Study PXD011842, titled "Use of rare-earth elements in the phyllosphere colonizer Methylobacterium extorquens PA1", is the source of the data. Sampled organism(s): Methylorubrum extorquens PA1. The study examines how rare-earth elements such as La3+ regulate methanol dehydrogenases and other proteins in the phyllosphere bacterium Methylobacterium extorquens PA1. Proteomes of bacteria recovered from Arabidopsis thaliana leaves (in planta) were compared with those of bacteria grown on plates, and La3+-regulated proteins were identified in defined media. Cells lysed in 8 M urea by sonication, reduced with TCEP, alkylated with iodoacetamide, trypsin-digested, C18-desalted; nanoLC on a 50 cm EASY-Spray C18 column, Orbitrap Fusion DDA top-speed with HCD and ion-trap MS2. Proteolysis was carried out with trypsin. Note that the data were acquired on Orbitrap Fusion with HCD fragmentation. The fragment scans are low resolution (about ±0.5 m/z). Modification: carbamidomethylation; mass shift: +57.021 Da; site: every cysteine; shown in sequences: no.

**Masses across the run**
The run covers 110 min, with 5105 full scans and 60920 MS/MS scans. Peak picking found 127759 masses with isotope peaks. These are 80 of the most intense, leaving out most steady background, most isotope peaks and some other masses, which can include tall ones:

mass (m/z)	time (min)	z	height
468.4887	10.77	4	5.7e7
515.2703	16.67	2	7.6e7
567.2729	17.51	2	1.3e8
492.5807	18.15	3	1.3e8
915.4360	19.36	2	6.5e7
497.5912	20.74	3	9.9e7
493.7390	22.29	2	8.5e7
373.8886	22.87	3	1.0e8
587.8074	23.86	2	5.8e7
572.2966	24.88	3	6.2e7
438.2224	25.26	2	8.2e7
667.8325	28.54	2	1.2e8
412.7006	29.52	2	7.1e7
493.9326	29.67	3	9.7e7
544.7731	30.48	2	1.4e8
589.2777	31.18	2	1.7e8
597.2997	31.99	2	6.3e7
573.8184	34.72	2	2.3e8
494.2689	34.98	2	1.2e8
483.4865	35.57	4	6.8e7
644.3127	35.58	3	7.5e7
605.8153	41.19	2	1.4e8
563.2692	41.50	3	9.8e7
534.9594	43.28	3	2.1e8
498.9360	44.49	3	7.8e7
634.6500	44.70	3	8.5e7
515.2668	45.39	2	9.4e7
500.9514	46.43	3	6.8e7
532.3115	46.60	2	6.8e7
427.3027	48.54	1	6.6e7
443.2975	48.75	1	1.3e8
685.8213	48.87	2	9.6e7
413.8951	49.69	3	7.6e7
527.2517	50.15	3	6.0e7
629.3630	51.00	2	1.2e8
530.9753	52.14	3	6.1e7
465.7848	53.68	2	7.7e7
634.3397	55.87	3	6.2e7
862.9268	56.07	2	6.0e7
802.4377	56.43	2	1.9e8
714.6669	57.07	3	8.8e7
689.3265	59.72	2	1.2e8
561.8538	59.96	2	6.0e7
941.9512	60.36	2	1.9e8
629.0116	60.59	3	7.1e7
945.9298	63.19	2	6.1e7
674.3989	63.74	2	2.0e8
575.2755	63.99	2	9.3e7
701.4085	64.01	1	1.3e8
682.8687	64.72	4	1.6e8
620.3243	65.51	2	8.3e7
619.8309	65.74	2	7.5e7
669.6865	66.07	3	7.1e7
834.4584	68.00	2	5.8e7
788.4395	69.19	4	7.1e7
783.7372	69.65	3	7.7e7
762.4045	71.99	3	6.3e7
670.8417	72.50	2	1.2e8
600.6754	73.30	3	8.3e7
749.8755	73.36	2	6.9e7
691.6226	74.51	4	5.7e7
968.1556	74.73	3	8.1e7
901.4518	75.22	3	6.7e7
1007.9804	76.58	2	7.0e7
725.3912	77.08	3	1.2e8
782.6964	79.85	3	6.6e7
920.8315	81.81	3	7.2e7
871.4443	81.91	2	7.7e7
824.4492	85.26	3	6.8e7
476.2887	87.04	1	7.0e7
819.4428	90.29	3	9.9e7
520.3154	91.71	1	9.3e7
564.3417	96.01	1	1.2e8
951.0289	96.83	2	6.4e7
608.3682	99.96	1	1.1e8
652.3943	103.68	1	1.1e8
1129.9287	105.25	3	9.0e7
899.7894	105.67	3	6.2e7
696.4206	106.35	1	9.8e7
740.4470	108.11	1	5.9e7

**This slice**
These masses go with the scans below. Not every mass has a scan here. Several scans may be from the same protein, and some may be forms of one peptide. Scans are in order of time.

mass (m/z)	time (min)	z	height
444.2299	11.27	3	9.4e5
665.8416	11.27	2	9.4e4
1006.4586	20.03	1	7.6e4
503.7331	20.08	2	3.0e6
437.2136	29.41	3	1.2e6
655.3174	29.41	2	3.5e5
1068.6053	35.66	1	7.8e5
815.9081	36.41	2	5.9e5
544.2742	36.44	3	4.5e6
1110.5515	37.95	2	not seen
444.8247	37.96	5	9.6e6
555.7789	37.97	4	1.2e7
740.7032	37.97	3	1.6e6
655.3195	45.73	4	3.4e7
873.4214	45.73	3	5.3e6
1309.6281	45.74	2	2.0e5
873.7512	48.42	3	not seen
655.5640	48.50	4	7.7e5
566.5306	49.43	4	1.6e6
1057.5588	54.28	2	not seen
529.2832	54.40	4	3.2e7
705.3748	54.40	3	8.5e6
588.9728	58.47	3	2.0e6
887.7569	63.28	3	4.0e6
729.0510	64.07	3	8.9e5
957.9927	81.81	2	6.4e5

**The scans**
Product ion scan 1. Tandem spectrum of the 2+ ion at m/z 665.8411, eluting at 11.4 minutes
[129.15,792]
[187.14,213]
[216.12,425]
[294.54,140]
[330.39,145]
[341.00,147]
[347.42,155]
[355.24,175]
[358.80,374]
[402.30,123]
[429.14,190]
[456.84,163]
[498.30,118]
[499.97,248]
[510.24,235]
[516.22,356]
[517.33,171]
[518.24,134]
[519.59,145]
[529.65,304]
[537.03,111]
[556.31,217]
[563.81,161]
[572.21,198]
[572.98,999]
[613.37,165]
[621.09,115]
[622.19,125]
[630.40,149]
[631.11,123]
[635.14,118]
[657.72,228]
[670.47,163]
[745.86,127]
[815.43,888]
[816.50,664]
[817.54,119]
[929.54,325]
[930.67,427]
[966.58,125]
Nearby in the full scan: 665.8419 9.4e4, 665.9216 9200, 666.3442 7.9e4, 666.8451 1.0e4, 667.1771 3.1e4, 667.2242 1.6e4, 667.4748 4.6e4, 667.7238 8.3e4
Peak annotations: y3 +SIK = 347.42 | y4 +Y = 510.24 | y7 +PAH = 815.43 | y8 +N = 929.54 | y9^2 +K = 529.65 | y10^2 +S = 572.98 | b2 +AD = 187.14 | b4 +SK = 402.30 | b5 +N = 516.22 | b6 +P = 613.37 | y1-18 = 129.15 | b5-18 = 498.30 | b9-18 = 966.58 | y5-17 or y11^2 = 630.40 | precursor-17^2 = 657.72
Possible peptides:
* ADSKNPAHYSIK	very strong

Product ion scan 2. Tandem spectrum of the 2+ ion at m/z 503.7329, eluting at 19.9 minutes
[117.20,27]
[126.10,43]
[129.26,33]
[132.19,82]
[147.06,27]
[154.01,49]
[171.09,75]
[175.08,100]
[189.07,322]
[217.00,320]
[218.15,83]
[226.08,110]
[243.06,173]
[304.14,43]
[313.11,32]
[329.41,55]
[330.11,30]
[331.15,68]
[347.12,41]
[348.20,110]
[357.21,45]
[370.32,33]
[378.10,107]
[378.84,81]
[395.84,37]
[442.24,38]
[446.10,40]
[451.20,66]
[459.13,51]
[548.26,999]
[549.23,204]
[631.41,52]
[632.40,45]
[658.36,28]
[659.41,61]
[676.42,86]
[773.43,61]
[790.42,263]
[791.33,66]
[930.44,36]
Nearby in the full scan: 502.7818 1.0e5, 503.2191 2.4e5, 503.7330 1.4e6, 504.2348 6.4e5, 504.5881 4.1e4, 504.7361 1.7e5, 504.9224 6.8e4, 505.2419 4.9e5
Peak annotations: y1 +R = 175.08 | y2 +E = 304.14 | y3 +F = 451.20 | y4 +P = 548.26 | y5 +Q = 676.42 | y6 +N = 790.42 | y6^2 = 395.84 | b2 +SE = 217.00 | b3 +N = 331.15 | b4 +Q = 459.13 | y5-18 = 658.36 | y6-17 = 773.43 | b3-18 = 313.11 | b4-17 = 442.24 | a2 = 189.07 | y4 M+1 = 549.23 | y6 M+1 = 791.33
Possible peptides:
* SENQPFER	very strong

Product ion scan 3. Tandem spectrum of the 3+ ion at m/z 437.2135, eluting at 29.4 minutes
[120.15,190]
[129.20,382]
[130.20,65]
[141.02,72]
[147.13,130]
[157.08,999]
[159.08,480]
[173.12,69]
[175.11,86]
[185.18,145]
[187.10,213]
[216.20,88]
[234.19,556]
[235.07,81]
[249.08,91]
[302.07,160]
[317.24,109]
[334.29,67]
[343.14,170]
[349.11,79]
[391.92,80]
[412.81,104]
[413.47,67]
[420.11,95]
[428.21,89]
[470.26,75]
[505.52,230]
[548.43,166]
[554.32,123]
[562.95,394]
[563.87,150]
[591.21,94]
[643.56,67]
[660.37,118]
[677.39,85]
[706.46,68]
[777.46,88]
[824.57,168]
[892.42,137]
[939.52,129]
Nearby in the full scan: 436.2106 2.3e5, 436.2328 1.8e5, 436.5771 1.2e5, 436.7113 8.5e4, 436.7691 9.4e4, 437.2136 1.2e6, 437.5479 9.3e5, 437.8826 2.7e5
Peak annotations: y1 +K = 147.13 | y2 +S = 234.19 | y3 +D = 349.11 | y3^2 = 175.11 | y4 +A = 420.11 | y5 +K = 548.43 | y6 +E = 677.39 | y7 +F = 824.57 | y7^2 = 412.81 | y8 +D = 939.52 | y8^2 = 470.26 | y10^2 +DA = 562.95 | b2 +AI = 185.18 | b6^2 = 317.24 | y1-18 = 129.20 | y2-18 = 216.20 | y6-17 = 660.37 | y10-18^2 = 554.32 | a2 = 157.08 | imm(F) = 120.15
Possible peptides:
* AIDADFEKADSK	very strong

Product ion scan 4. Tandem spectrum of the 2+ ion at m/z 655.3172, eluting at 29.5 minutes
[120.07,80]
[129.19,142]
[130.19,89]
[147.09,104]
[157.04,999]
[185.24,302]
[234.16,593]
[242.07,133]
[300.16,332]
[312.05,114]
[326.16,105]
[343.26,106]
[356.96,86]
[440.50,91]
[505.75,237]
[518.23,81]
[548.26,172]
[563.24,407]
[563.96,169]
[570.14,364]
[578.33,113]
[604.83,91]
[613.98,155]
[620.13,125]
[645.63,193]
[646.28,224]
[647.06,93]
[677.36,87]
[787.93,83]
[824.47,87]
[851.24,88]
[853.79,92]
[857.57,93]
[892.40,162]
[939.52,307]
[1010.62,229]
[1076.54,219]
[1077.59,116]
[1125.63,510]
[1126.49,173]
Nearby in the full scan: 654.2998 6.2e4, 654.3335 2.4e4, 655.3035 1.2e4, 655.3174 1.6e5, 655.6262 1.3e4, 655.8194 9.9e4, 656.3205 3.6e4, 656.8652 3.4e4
Same neutral mass as scan 3, in a different charge state and at about the same time. Recurring here: scan 3's b2, y1, y2, y5, y6, y7, y8 and y10^2.
Peak annotations: y1 +K = 147.09 | y2 +S = 234.16 | y5 +KAD = 548.26 | y6 +E = 677.36 | y7 +F = 824.47 | y8 +D = 939.52 | y9 +A = 1010.62 | y9^2 = 505.75 | y10 +D = 1125.63 | y10^2 = 563.24 | y11^2 +I = 620.13 | b2 +AI = 185.24 | b3 +D = 300.16 | b10 = 1076.54 | y1-18 = 129.19 | a2 = 157.04 | a4 = 343.26 | precursor-18^2 = 646.28 | imm(F) = 120.07 | b10 M+1 = 1077.59 | y10 M+1 = 1126.49
Possible peptides:
* AIDADFEKADSK	very strong

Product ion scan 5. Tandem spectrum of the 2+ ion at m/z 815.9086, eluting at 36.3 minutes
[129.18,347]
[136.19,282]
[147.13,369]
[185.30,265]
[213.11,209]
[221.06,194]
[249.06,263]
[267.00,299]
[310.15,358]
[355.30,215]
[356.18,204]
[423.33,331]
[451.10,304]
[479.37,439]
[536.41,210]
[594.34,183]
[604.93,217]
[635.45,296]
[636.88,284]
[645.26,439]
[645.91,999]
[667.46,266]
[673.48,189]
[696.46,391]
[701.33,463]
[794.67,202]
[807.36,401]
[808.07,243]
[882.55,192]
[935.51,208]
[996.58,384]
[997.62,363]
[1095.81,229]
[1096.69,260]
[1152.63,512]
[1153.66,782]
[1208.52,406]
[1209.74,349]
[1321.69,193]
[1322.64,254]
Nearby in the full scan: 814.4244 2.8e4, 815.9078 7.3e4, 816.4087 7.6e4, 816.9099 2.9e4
Peak annotations: y1 +K = 147.13 | y2 +Y = 310.15 | y3 +L = 423.33 | y6 +TGD = 696.46 | y8 +AD = 882.55 | y9 +N = 996.58 | y11 +GV = 1152.63 | y12^2 +H = 645.26 | b2 +LV = 213.11 | b4 +EH = 479.37 | b5 +G = 536.41 | b6 +V = 635.45 | b9 +NAD = 935.51 | b12 +TGD = 1208.52 | b12^2 = 604.93 | b13 +L = 1321.69 | y1-18 = 129.18 | a2 = 185.30 | precursor-18^2 = 807.36 | imm(Y) = 136.19
Possible peptides:
* LVEHGVNADTGDLYK	very strong

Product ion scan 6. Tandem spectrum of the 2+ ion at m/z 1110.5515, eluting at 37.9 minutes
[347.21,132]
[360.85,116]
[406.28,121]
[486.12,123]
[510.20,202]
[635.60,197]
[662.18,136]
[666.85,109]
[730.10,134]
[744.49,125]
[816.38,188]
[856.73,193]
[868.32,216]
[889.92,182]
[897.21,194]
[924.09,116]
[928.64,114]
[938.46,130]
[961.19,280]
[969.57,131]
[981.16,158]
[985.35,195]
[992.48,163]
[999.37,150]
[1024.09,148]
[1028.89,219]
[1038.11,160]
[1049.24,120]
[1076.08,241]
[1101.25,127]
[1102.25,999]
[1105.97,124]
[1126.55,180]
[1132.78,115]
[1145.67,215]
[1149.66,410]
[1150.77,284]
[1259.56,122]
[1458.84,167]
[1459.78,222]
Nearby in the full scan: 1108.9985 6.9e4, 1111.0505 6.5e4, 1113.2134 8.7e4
Peak annotations: y3 +SIK = 347.21 | y4 +Y = 510.20 | y11 = 1259.56 | y13 +KA = 1458.84 | b5 = 486.12 | b9 = 961.19 | y10-18 = 1126.55 | precursor-18^2 = 1101.25 | precursor-17^2 = 1102.25
Possible peptides:
* AIDADFEKADSKNPAHYSIK	strong

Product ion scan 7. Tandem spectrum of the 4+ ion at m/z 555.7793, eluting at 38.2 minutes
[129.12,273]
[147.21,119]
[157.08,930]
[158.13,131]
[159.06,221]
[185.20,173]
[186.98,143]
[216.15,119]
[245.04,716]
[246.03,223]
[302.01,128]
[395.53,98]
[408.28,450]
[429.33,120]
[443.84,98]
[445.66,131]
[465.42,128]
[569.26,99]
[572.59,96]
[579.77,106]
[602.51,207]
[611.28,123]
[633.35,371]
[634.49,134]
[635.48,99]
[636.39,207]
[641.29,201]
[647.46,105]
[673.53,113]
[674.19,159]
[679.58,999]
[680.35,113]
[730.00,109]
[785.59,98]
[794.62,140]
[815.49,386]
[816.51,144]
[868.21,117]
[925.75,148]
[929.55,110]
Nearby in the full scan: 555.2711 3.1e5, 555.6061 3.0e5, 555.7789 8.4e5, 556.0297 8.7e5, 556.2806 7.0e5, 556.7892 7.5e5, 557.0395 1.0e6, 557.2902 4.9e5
Compared with scan 3, the neutral mass is about 910.47 Da heavier. Shared peaks include that scan's b2 and y1. Moved by the same mass, divided by the ion's charge: that scan's y7^2 to 868.21 (y15^2 here), y8^2 to 925.75 (y16^2 here).
Peak annotations: y1 +K = 147.21 | y5 = 647.46 | y7 +PA = 815.49 | y7^2 = 408.28 | y8 +N = 929.55 | y8^2 = 465.42 | y13^2 = 730.00 | y14^2 +E = 794.62 | y15^2 +F = 868.21 | y16^2 +D = 925.75 | y17^3 +A = 641.29 | y18^3 +D = 679.58 | b2 +AI = 185.20 | b6 = 633.35 | y1-18 = 129.12 | y14-18^2 = 785.59 | a2 = 157.08 | b6 M+1 = 634.49 | y7 M+1 = 816.51
Possible peptides:
* AIDADFEKADSKNPAHYSIK	very strong

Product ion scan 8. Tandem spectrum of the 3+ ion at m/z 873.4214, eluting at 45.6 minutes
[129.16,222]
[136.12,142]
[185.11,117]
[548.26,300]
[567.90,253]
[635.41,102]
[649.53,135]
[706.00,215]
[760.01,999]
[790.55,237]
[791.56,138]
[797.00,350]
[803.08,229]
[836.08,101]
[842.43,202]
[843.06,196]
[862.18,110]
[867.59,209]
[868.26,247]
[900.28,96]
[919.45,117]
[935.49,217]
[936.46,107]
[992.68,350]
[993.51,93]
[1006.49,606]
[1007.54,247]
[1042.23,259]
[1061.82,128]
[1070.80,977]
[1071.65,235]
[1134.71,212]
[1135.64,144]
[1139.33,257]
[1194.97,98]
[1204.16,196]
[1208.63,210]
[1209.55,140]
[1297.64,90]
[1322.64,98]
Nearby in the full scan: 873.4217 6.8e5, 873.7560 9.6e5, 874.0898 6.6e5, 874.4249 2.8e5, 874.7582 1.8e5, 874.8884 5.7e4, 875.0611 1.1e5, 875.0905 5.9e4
Compared with scan 5, the neutral mass is about 987.44 Da heavier. Recurring here: that scan's b6 and b12. Moved by the same mass, divided by the ion's charge: that scan's y1 to 1134.71 (y9 here), y2 to 1297.64 (y10 here), y12^2 to 1139.33 (y20^2 here).
Peak annotations: y4 = 548.26 | y6 +NQ = 790.55 | y7 +E = 919.45 | y8 +S = 1006.49 | y9 +K = 1134.71 | y9^2 = 567.90 | y10 +Y = 1297.64 | y10^2 = 649.53 | y11^2 +L = 706.00 | y14^2 +TGD = 842.43 | y15^2 +D = 900.28 | y17^2 +NA = 992.68 | y18^2 +V = 1042.23 | y19^2 +G = 1070.80 | y20^2 +H = 1139.33 | y20^3 = 760.01 | y21^3 +E = 803.08 | y22^3 +V = 836.08 | b6 = 635.41 | b12 = 1208.63 | y21-18^3 = 797.00 | b9 or y16^2 = 935.49 | precursor-18^3 = 867.59 | imm(Y) = 136.12 | y6 M+1 = 791.56 | y8 M+1 = 1007.54 | y9 M+1 = 1135.64 | b12 M+1 = 1209.55
Possible peptides:
* LVEHGVNADTGDLYKSENQPFER	very strong

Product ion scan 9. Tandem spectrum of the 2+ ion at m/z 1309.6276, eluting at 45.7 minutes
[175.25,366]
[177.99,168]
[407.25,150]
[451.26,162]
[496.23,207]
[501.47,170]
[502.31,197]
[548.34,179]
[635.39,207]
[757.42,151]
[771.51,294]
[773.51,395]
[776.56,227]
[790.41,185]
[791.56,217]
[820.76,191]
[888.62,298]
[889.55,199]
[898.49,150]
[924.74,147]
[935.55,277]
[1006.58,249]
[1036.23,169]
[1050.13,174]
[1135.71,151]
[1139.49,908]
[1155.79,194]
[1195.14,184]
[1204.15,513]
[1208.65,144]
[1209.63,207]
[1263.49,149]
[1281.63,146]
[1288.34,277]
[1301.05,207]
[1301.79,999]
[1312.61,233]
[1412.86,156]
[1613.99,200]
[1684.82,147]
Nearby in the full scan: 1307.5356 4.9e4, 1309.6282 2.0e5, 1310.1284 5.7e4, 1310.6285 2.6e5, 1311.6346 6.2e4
The same neutral mass as scan 8, at another charge and at about the same time. The peaks in common include scan 8's b6, b12, y4, y6, y8 and y20^2.
Peak annotations: y1 +R = 175.25 | y3 +FE = 451.26 | y4 +P = 548.34 | y6 +NQ = 790.41 | y8 +SE = 1006.58 | y20^2 = 1139.49 | b6 = 635.39 | b9 +NAD = 935.55 | b12 +TGD = 1208.65 | b19^2 = 1036.23 | y6-17 = 773.51
Possible peptides:
* LVEHGVNADTGDLYKSENQPFER	very strong

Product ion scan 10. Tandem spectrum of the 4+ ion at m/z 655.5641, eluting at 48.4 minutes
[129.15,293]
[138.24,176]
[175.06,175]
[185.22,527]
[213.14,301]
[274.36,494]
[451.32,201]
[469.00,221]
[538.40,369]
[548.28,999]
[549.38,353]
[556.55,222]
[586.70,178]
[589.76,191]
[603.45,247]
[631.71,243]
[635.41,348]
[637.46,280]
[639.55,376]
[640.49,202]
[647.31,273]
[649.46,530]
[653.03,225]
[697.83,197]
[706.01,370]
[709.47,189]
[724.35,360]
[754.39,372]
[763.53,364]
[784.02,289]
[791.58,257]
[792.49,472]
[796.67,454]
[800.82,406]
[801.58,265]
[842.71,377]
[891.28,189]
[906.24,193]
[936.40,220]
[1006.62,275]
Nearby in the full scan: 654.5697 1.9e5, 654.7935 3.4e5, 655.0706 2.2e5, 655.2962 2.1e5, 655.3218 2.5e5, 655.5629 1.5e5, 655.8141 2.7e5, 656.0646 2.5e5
Compared with scan 8, this peptide measures about 0.98 Da heavier. Shared peaks include scan 8's b6, y4, y8, y10^2, y11^2 and y14^2.
Peak annotations: y1 +R = 175.06 | y3 +FE = 451.32 | y4 +P = 548.28 | y8 = 1006.62 | y10^2 +YK = 649.46 | y11^2 +L = 706.01 | y12^2 +D = 763.53 | y14^2 +TG = 842.71 | b2 +LV = 213.14 | b6 = 635.41 | b9 +N[+0.9840]AD = 936.40 | b9^2 = 469.00 | b13-18^2 = 653.03 | a2 = 185.22 | y4 M+1 = 549.38
Possible peptides:
* LVEHGVN[+0.9840]ADTGDLYKSENQPFER	weak
* LVEHGVNADTGDLYKSEN[+0.9840]QPFER	very weak
* LVEHGVNADTGDLYKSENQ[+0.9840]PFER	very weak

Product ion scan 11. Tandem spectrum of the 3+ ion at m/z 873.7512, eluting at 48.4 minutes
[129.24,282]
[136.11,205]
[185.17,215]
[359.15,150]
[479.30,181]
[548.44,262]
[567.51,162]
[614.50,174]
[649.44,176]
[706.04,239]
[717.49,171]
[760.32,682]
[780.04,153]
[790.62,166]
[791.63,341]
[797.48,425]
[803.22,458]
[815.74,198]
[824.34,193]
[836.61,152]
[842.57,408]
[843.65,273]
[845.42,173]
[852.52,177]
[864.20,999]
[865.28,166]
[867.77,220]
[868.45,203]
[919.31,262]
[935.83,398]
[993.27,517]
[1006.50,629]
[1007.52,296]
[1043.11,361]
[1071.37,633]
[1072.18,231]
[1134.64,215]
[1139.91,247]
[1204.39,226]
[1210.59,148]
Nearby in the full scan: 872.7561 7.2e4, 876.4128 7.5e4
Against scan 8, this peptide measures about 0.99 Da heavier. Shared peaks include that scan's y7, y8, y9, y10^2, y11^2, y14^2, y20^3 and y21^3.
Peak annotations: y4 = 548.44 | y6 +NQ = 790.62 | y7 +E = 919.31 | y8 +S = 1006.50 | y9 +K = 1134.64 | y10^2 +Y = 649.44 | y11^2 +L = 706.04 | y13^2 +GD = 791.63 | y14^2 +T = 842.57 | y16^2 +AD = 935.83 | y17^2 +N[+0.9840] = 993.27 | y19^2 +GV = 1071.37 | y20^2 +H = 1139.91 | y20^3 = 760.32 | y21^2 +E = 1204.39 | y21^3 = 803.22 | b4 = 479.30 | a2 = 185.17 | precursor-18^3 = 867.77 | imm(Y) = 136.11 | y8 M+1 = 1007.52
Possible peptides:
* LVEHGVN[+0.9840]ADTGDLYKSENQPFER	strong

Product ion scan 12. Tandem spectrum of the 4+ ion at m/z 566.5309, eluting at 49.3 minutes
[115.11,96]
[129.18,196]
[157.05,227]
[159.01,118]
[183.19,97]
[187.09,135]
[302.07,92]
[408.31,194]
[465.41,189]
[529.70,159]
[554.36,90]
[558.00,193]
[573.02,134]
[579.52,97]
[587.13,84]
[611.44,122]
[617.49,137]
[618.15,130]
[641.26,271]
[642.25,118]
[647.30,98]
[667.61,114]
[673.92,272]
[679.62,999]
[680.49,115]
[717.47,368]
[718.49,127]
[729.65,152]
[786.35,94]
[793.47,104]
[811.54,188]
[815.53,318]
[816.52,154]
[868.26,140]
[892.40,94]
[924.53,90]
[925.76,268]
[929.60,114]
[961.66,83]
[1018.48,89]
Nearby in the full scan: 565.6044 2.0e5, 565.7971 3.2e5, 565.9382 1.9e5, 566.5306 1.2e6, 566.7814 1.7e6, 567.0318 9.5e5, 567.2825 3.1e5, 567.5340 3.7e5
Relative to scan 7, this peptide measures about 43.01 Da heavier. Shared peaks include that scan's y7, y7^2, y8, y8^2, y15^2, y16^2, y17^3 and y18^3.
Peak annotations: y5 = 647.30 | y7 +PA = 815.53 | y7^2 = 408.31 | y8 +N = 929.60 | y8^2 = 465.41 | y10^2 +SK = 573.02 | y15^2 = 868.26 | y16^2 +D = 925.76 | y16^3 = 617.49 | y17^3 +A = 641.26 | y18^2 +D = 1018.48 | y18^3 = 679.62 | y19^3 +I = 717.47 | b1 +[+43.0058]-A = 115.11 | y1-18 = 129.18 | y7 M+1 = 816.52
Possible peptides:
* [+43.0058]-AIDADFEKADSKNPAHYSIK	strong

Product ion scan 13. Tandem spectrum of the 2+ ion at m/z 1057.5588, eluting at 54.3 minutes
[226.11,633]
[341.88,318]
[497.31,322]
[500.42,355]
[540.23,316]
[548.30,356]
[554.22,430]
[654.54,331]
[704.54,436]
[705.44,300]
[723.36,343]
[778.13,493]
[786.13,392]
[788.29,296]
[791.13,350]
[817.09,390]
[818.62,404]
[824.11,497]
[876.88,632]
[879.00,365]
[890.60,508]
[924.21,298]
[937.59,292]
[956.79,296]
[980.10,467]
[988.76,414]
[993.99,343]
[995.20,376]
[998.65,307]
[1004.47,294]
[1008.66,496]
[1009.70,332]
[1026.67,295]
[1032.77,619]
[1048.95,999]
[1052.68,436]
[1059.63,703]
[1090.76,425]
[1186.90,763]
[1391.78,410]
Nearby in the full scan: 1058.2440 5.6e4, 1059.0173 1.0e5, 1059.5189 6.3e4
Peak annotations: y7 = 704.54 | y10 +KAE = 1032.77 | y16^2 = 788.29 | b6 = 540.23 | precursor-18^2 = 1048.95
Possible peptides:
* VGLAQAIATAEGKAEGEEKGGK	weak

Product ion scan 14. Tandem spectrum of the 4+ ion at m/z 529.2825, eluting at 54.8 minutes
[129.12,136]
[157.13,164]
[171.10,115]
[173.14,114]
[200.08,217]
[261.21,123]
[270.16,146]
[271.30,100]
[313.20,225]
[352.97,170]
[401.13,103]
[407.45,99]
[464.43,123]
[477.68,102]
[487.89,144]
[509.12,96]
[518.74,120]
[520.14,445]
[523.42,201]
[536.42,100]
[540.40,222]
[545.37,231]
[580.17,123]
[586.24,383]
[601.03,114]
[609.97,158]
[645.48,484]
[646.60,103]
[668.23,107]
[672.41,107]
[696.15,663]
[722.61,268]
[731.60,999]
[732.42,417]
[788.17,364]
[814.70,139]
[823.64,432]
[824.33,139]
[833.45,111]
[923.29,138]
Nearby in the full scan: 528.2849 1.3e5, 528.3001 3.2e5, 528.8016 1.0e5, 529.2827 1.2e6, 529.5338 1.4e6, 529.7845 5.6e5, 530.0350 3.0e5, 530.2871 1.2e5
Peak annotations: y3 +GGK = 261.21 | y7^2 = 352.97 | y8 +E = 833.45 | y11^2 +GKA = 545.37 | y12^2 +E = 609.97 | y13^2 +A = 645.48 | y14^2 +T = 696.15 | y14^3 = 464.43 | y15^2 +A = 731.60 | y16^2 +I = 788.17 | y17^2 +A = 823.64 | y19^2 +AQ = 923.29 | b2 +VG = 157.13 | b3 +L = 270.16 | b6 +AQA = 540.40 | y11-18^2 = 536.42 | y12-18^2 = 601.03 | y15-18^2 = 722.61 | b6-17 = 523.42 | a2 or y1-18 = 129.12
Possible peptides:
* VGLAQAIATAEGKAEGEEKGGK	very strong

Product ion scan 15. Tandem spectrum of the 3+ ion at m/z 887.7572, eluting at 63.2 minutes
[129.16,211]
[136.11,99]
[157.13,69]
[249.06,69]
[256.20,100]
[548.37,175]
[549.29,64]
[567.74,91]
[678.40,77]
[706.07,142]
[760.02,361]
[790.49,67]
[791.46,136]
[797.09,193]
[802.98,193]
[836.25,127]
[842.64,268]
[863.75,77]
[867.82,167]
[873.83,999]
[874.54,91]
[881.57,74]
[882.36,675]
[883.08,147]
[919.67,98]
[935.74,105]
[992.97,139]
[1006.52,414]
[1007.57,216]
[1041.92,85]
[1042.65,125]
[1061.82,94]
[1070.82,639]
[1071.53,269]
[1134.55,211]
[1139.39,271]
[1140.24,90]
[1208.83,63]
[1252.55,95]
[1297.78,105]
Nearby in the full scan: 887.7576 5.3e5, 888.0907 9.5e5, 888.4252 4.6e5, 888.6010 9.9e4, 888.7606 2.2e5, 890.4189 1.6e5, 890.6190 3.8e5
Relative to scan 8, this peptide measures about 43.01 Da heavier. Recurring here: that scan's y10, y11^2, y14^2, y18^2, y19^2, y20^2, y20^3 and y21^3. Shifted by that mass: that scan's b6 to 678.40.
Peak annotations: y4 = 548.37 | y6 +NQ = 790.49 | y7 +E = 919.67 | y8 +S = 1006.52 | y9 +K = 1134.55 | y9^2 = 567.74 | y10 +Y = 1297.78 | y11^2 +L = 706.07 | y14^2 +TGD = 842.64 | y16^2 +AD = 935.74 | y18^2 +VN = 1041.92 | y19^2 +G = 1070.82 | y20^2 +H = 1139.39 | y20^3 = 760.02 | y21^3 +E = 802.98 | b2 +[+43.0058]-LV = 256.20 | b6 = 678.40 | a1 = 129.16 | imm(Y) = 136.11 | y4 M+1 = 549.29 | y8 M+1 = 1007.57
Possible peptides:
* [+43.0058]-LVEHGVNADTGDLYKSENQPFER	moderate

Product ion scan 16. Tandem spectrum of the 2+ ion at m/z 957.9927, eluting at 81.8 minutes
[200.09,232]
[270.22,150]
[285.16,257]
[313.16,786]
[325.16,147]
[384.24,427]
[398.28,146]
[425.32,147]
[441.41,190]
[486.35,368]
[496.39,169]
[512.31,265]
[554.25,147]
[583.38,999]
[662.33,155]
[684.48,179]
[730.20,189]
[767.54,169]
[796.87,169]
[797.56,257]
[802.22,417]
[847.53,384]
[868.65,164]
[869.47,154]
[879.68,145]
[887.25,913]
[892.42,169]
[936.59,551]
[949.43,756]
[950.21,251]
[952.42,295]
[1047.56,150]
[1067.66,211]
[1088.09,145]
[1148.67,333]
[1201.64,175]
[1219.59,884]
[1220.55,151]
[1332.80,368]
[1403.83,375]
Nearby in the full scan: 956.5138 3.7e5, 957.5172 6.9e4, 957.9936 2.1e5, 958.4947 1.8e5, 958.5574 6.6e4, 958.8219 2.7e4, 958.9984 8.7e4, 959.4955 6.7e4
Peak annotations: y6 = 662.33 | y8 +GK = 847.53 | y10 +AE = 1047.56 | y11 +T = 1148.67 | y12 +A = 1219.59 | y13 +I = 1332.80 | y14 +A = 1403.83 | y16^2 +AQ = 802.22 | y18^2 +GL = 887.25 | b2 +[+43.0058]-VG = 200.09 | b3 +L = 313.16 | b4 +A = 384.24 | b5 +Q = 512.31 | b6 +A = 583.38 | b8 +IA = 767.54 | b9 +T = 868.65 | y12-18 = 1201.64 | a3 = 285.16 | precursor-18^2 = 949.43 | y12 M+1 = 1220.55
Possible peptides:
* [+43.0058]-VGLAQAIATAEGKAEGEEK	strong

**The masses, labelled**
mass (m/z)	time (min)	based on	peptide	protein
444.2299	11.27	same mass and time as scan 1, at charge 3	ADSKNPAHYSIK	PepSY domain-containing protein (A0AAX3WCC1)
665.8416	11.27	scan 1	ADSKNPAHYSIK	PepSY domain-containing protein (A0AAX3WCC1)
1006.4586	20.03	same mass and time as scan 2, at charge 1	SENQPFER	PepSY domain-containing protein (A0AAX3WCC1)
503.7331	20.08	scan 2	SENQPFER	PepSY domain-containing protein (A0AAX3WCC1)
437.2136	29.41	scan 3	AIDADFEKADSK	PepSY domain-containing protein (A0AAX3WCC1)
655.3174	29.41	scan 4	AIDADFEKADSK	PepSY domain-containing protein (A0AAX3WCC1)
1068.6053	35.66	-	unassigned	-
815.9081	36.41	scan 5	LVEHGVNADTGDLYK	PepSY domain-containing protein (A0AAX3WCC1)
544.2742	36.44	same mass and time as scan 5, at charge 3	LVEHGVNADTGDLYK	PepSY domain-containing protein (A0AAX3WCC1)
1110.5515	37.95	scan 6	AIDADFEKADSKNPAHYSIK	PepSY domain-containing protein (A0AAX3WCC1)
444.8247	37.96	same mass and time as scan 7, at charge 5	AIDADFEKADSKNPAHYSIK	PepSY domain-containing protein (A0AAX3WCC1)
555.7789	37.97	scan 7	AIDADFEKADSKNPAHYSIK	PepSY domain-containing protein (A0AAX3WCC1)
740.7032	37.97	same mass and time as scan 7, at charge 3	AIDADFEKADSKNPAHYSIK	PepSY domain-containing protein (A0AAX3WCC1)
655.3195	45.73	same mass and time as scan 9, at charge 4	LVEHGVNADTGDLYKSENQPFER	PepSY domain-containing protein (A0AAX3WCC1)
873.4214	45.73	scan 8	LVEHGVNADTGDLYKSENQPFER	PepSY domain-containing protein (A0AAX3WCC1)
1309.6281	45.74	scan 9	LVEHGVNADTGDLYKSENQPFER	PepSY domain-containing protein (A0AAX3WCC1)
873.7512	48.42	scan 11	LVEHGVN[+0.9840]ADTGDLYKSENQPFER	PepSY domain-containing protein (A0AAX3WCC1)
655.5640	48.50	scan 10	LVEHGVN[+0.9840]ADTGDLYKSENQPFER (site uncertain)	PepSY domain-containing protein (A0AAX3WCC1)
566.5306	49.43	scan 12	[+43.0058]-AIDADFEKADSKNPAHYSIK	PepSY domain-containing protein (A0AAX3WCC1)
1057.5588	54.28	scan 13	VGLAQAIATAEGKAEGEEKGGK (uncertain)	PepSY domain-containing protein (A0AAX3WCC1), if the peptide is right
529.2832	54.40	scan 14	VGLAQAIATAEGKAEGEEKGGK	PepSY domain-containing protein (A0AAX3WCC1)
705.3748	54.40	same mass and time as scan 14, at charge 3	VGLAQAIATAEGKAEGEEKGGK	PepSY domain-containing protein (A0AAX3WCC1)
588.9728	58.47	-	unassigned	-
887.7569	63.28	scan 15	[+43.0058]-LVEHGVNADTGDLYKSENQPFER (uncertain)	PepSY domain-containing protein (A0AAX3WCC1), if the peptide is right
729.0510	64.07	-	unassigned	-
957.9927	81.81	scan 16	[+43.0058]-VGLAQAIATAEGKAEGEEK	PepSY domain-containing protein (A0AAX3WCC1)

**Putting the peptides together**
- Scans 1, 2, 3, 4, 5, 6, 7, 8, 9, 10, 11, 12, 14 and 16: 8 peptides of PepSY domain-containing protein (KEC54_22350, A0AAX3WCC1, Methylorubrum extorquens). These scans cover residues 63-104 and 112-134 of its 205 residues. Scans 13 and 15 may belong here too.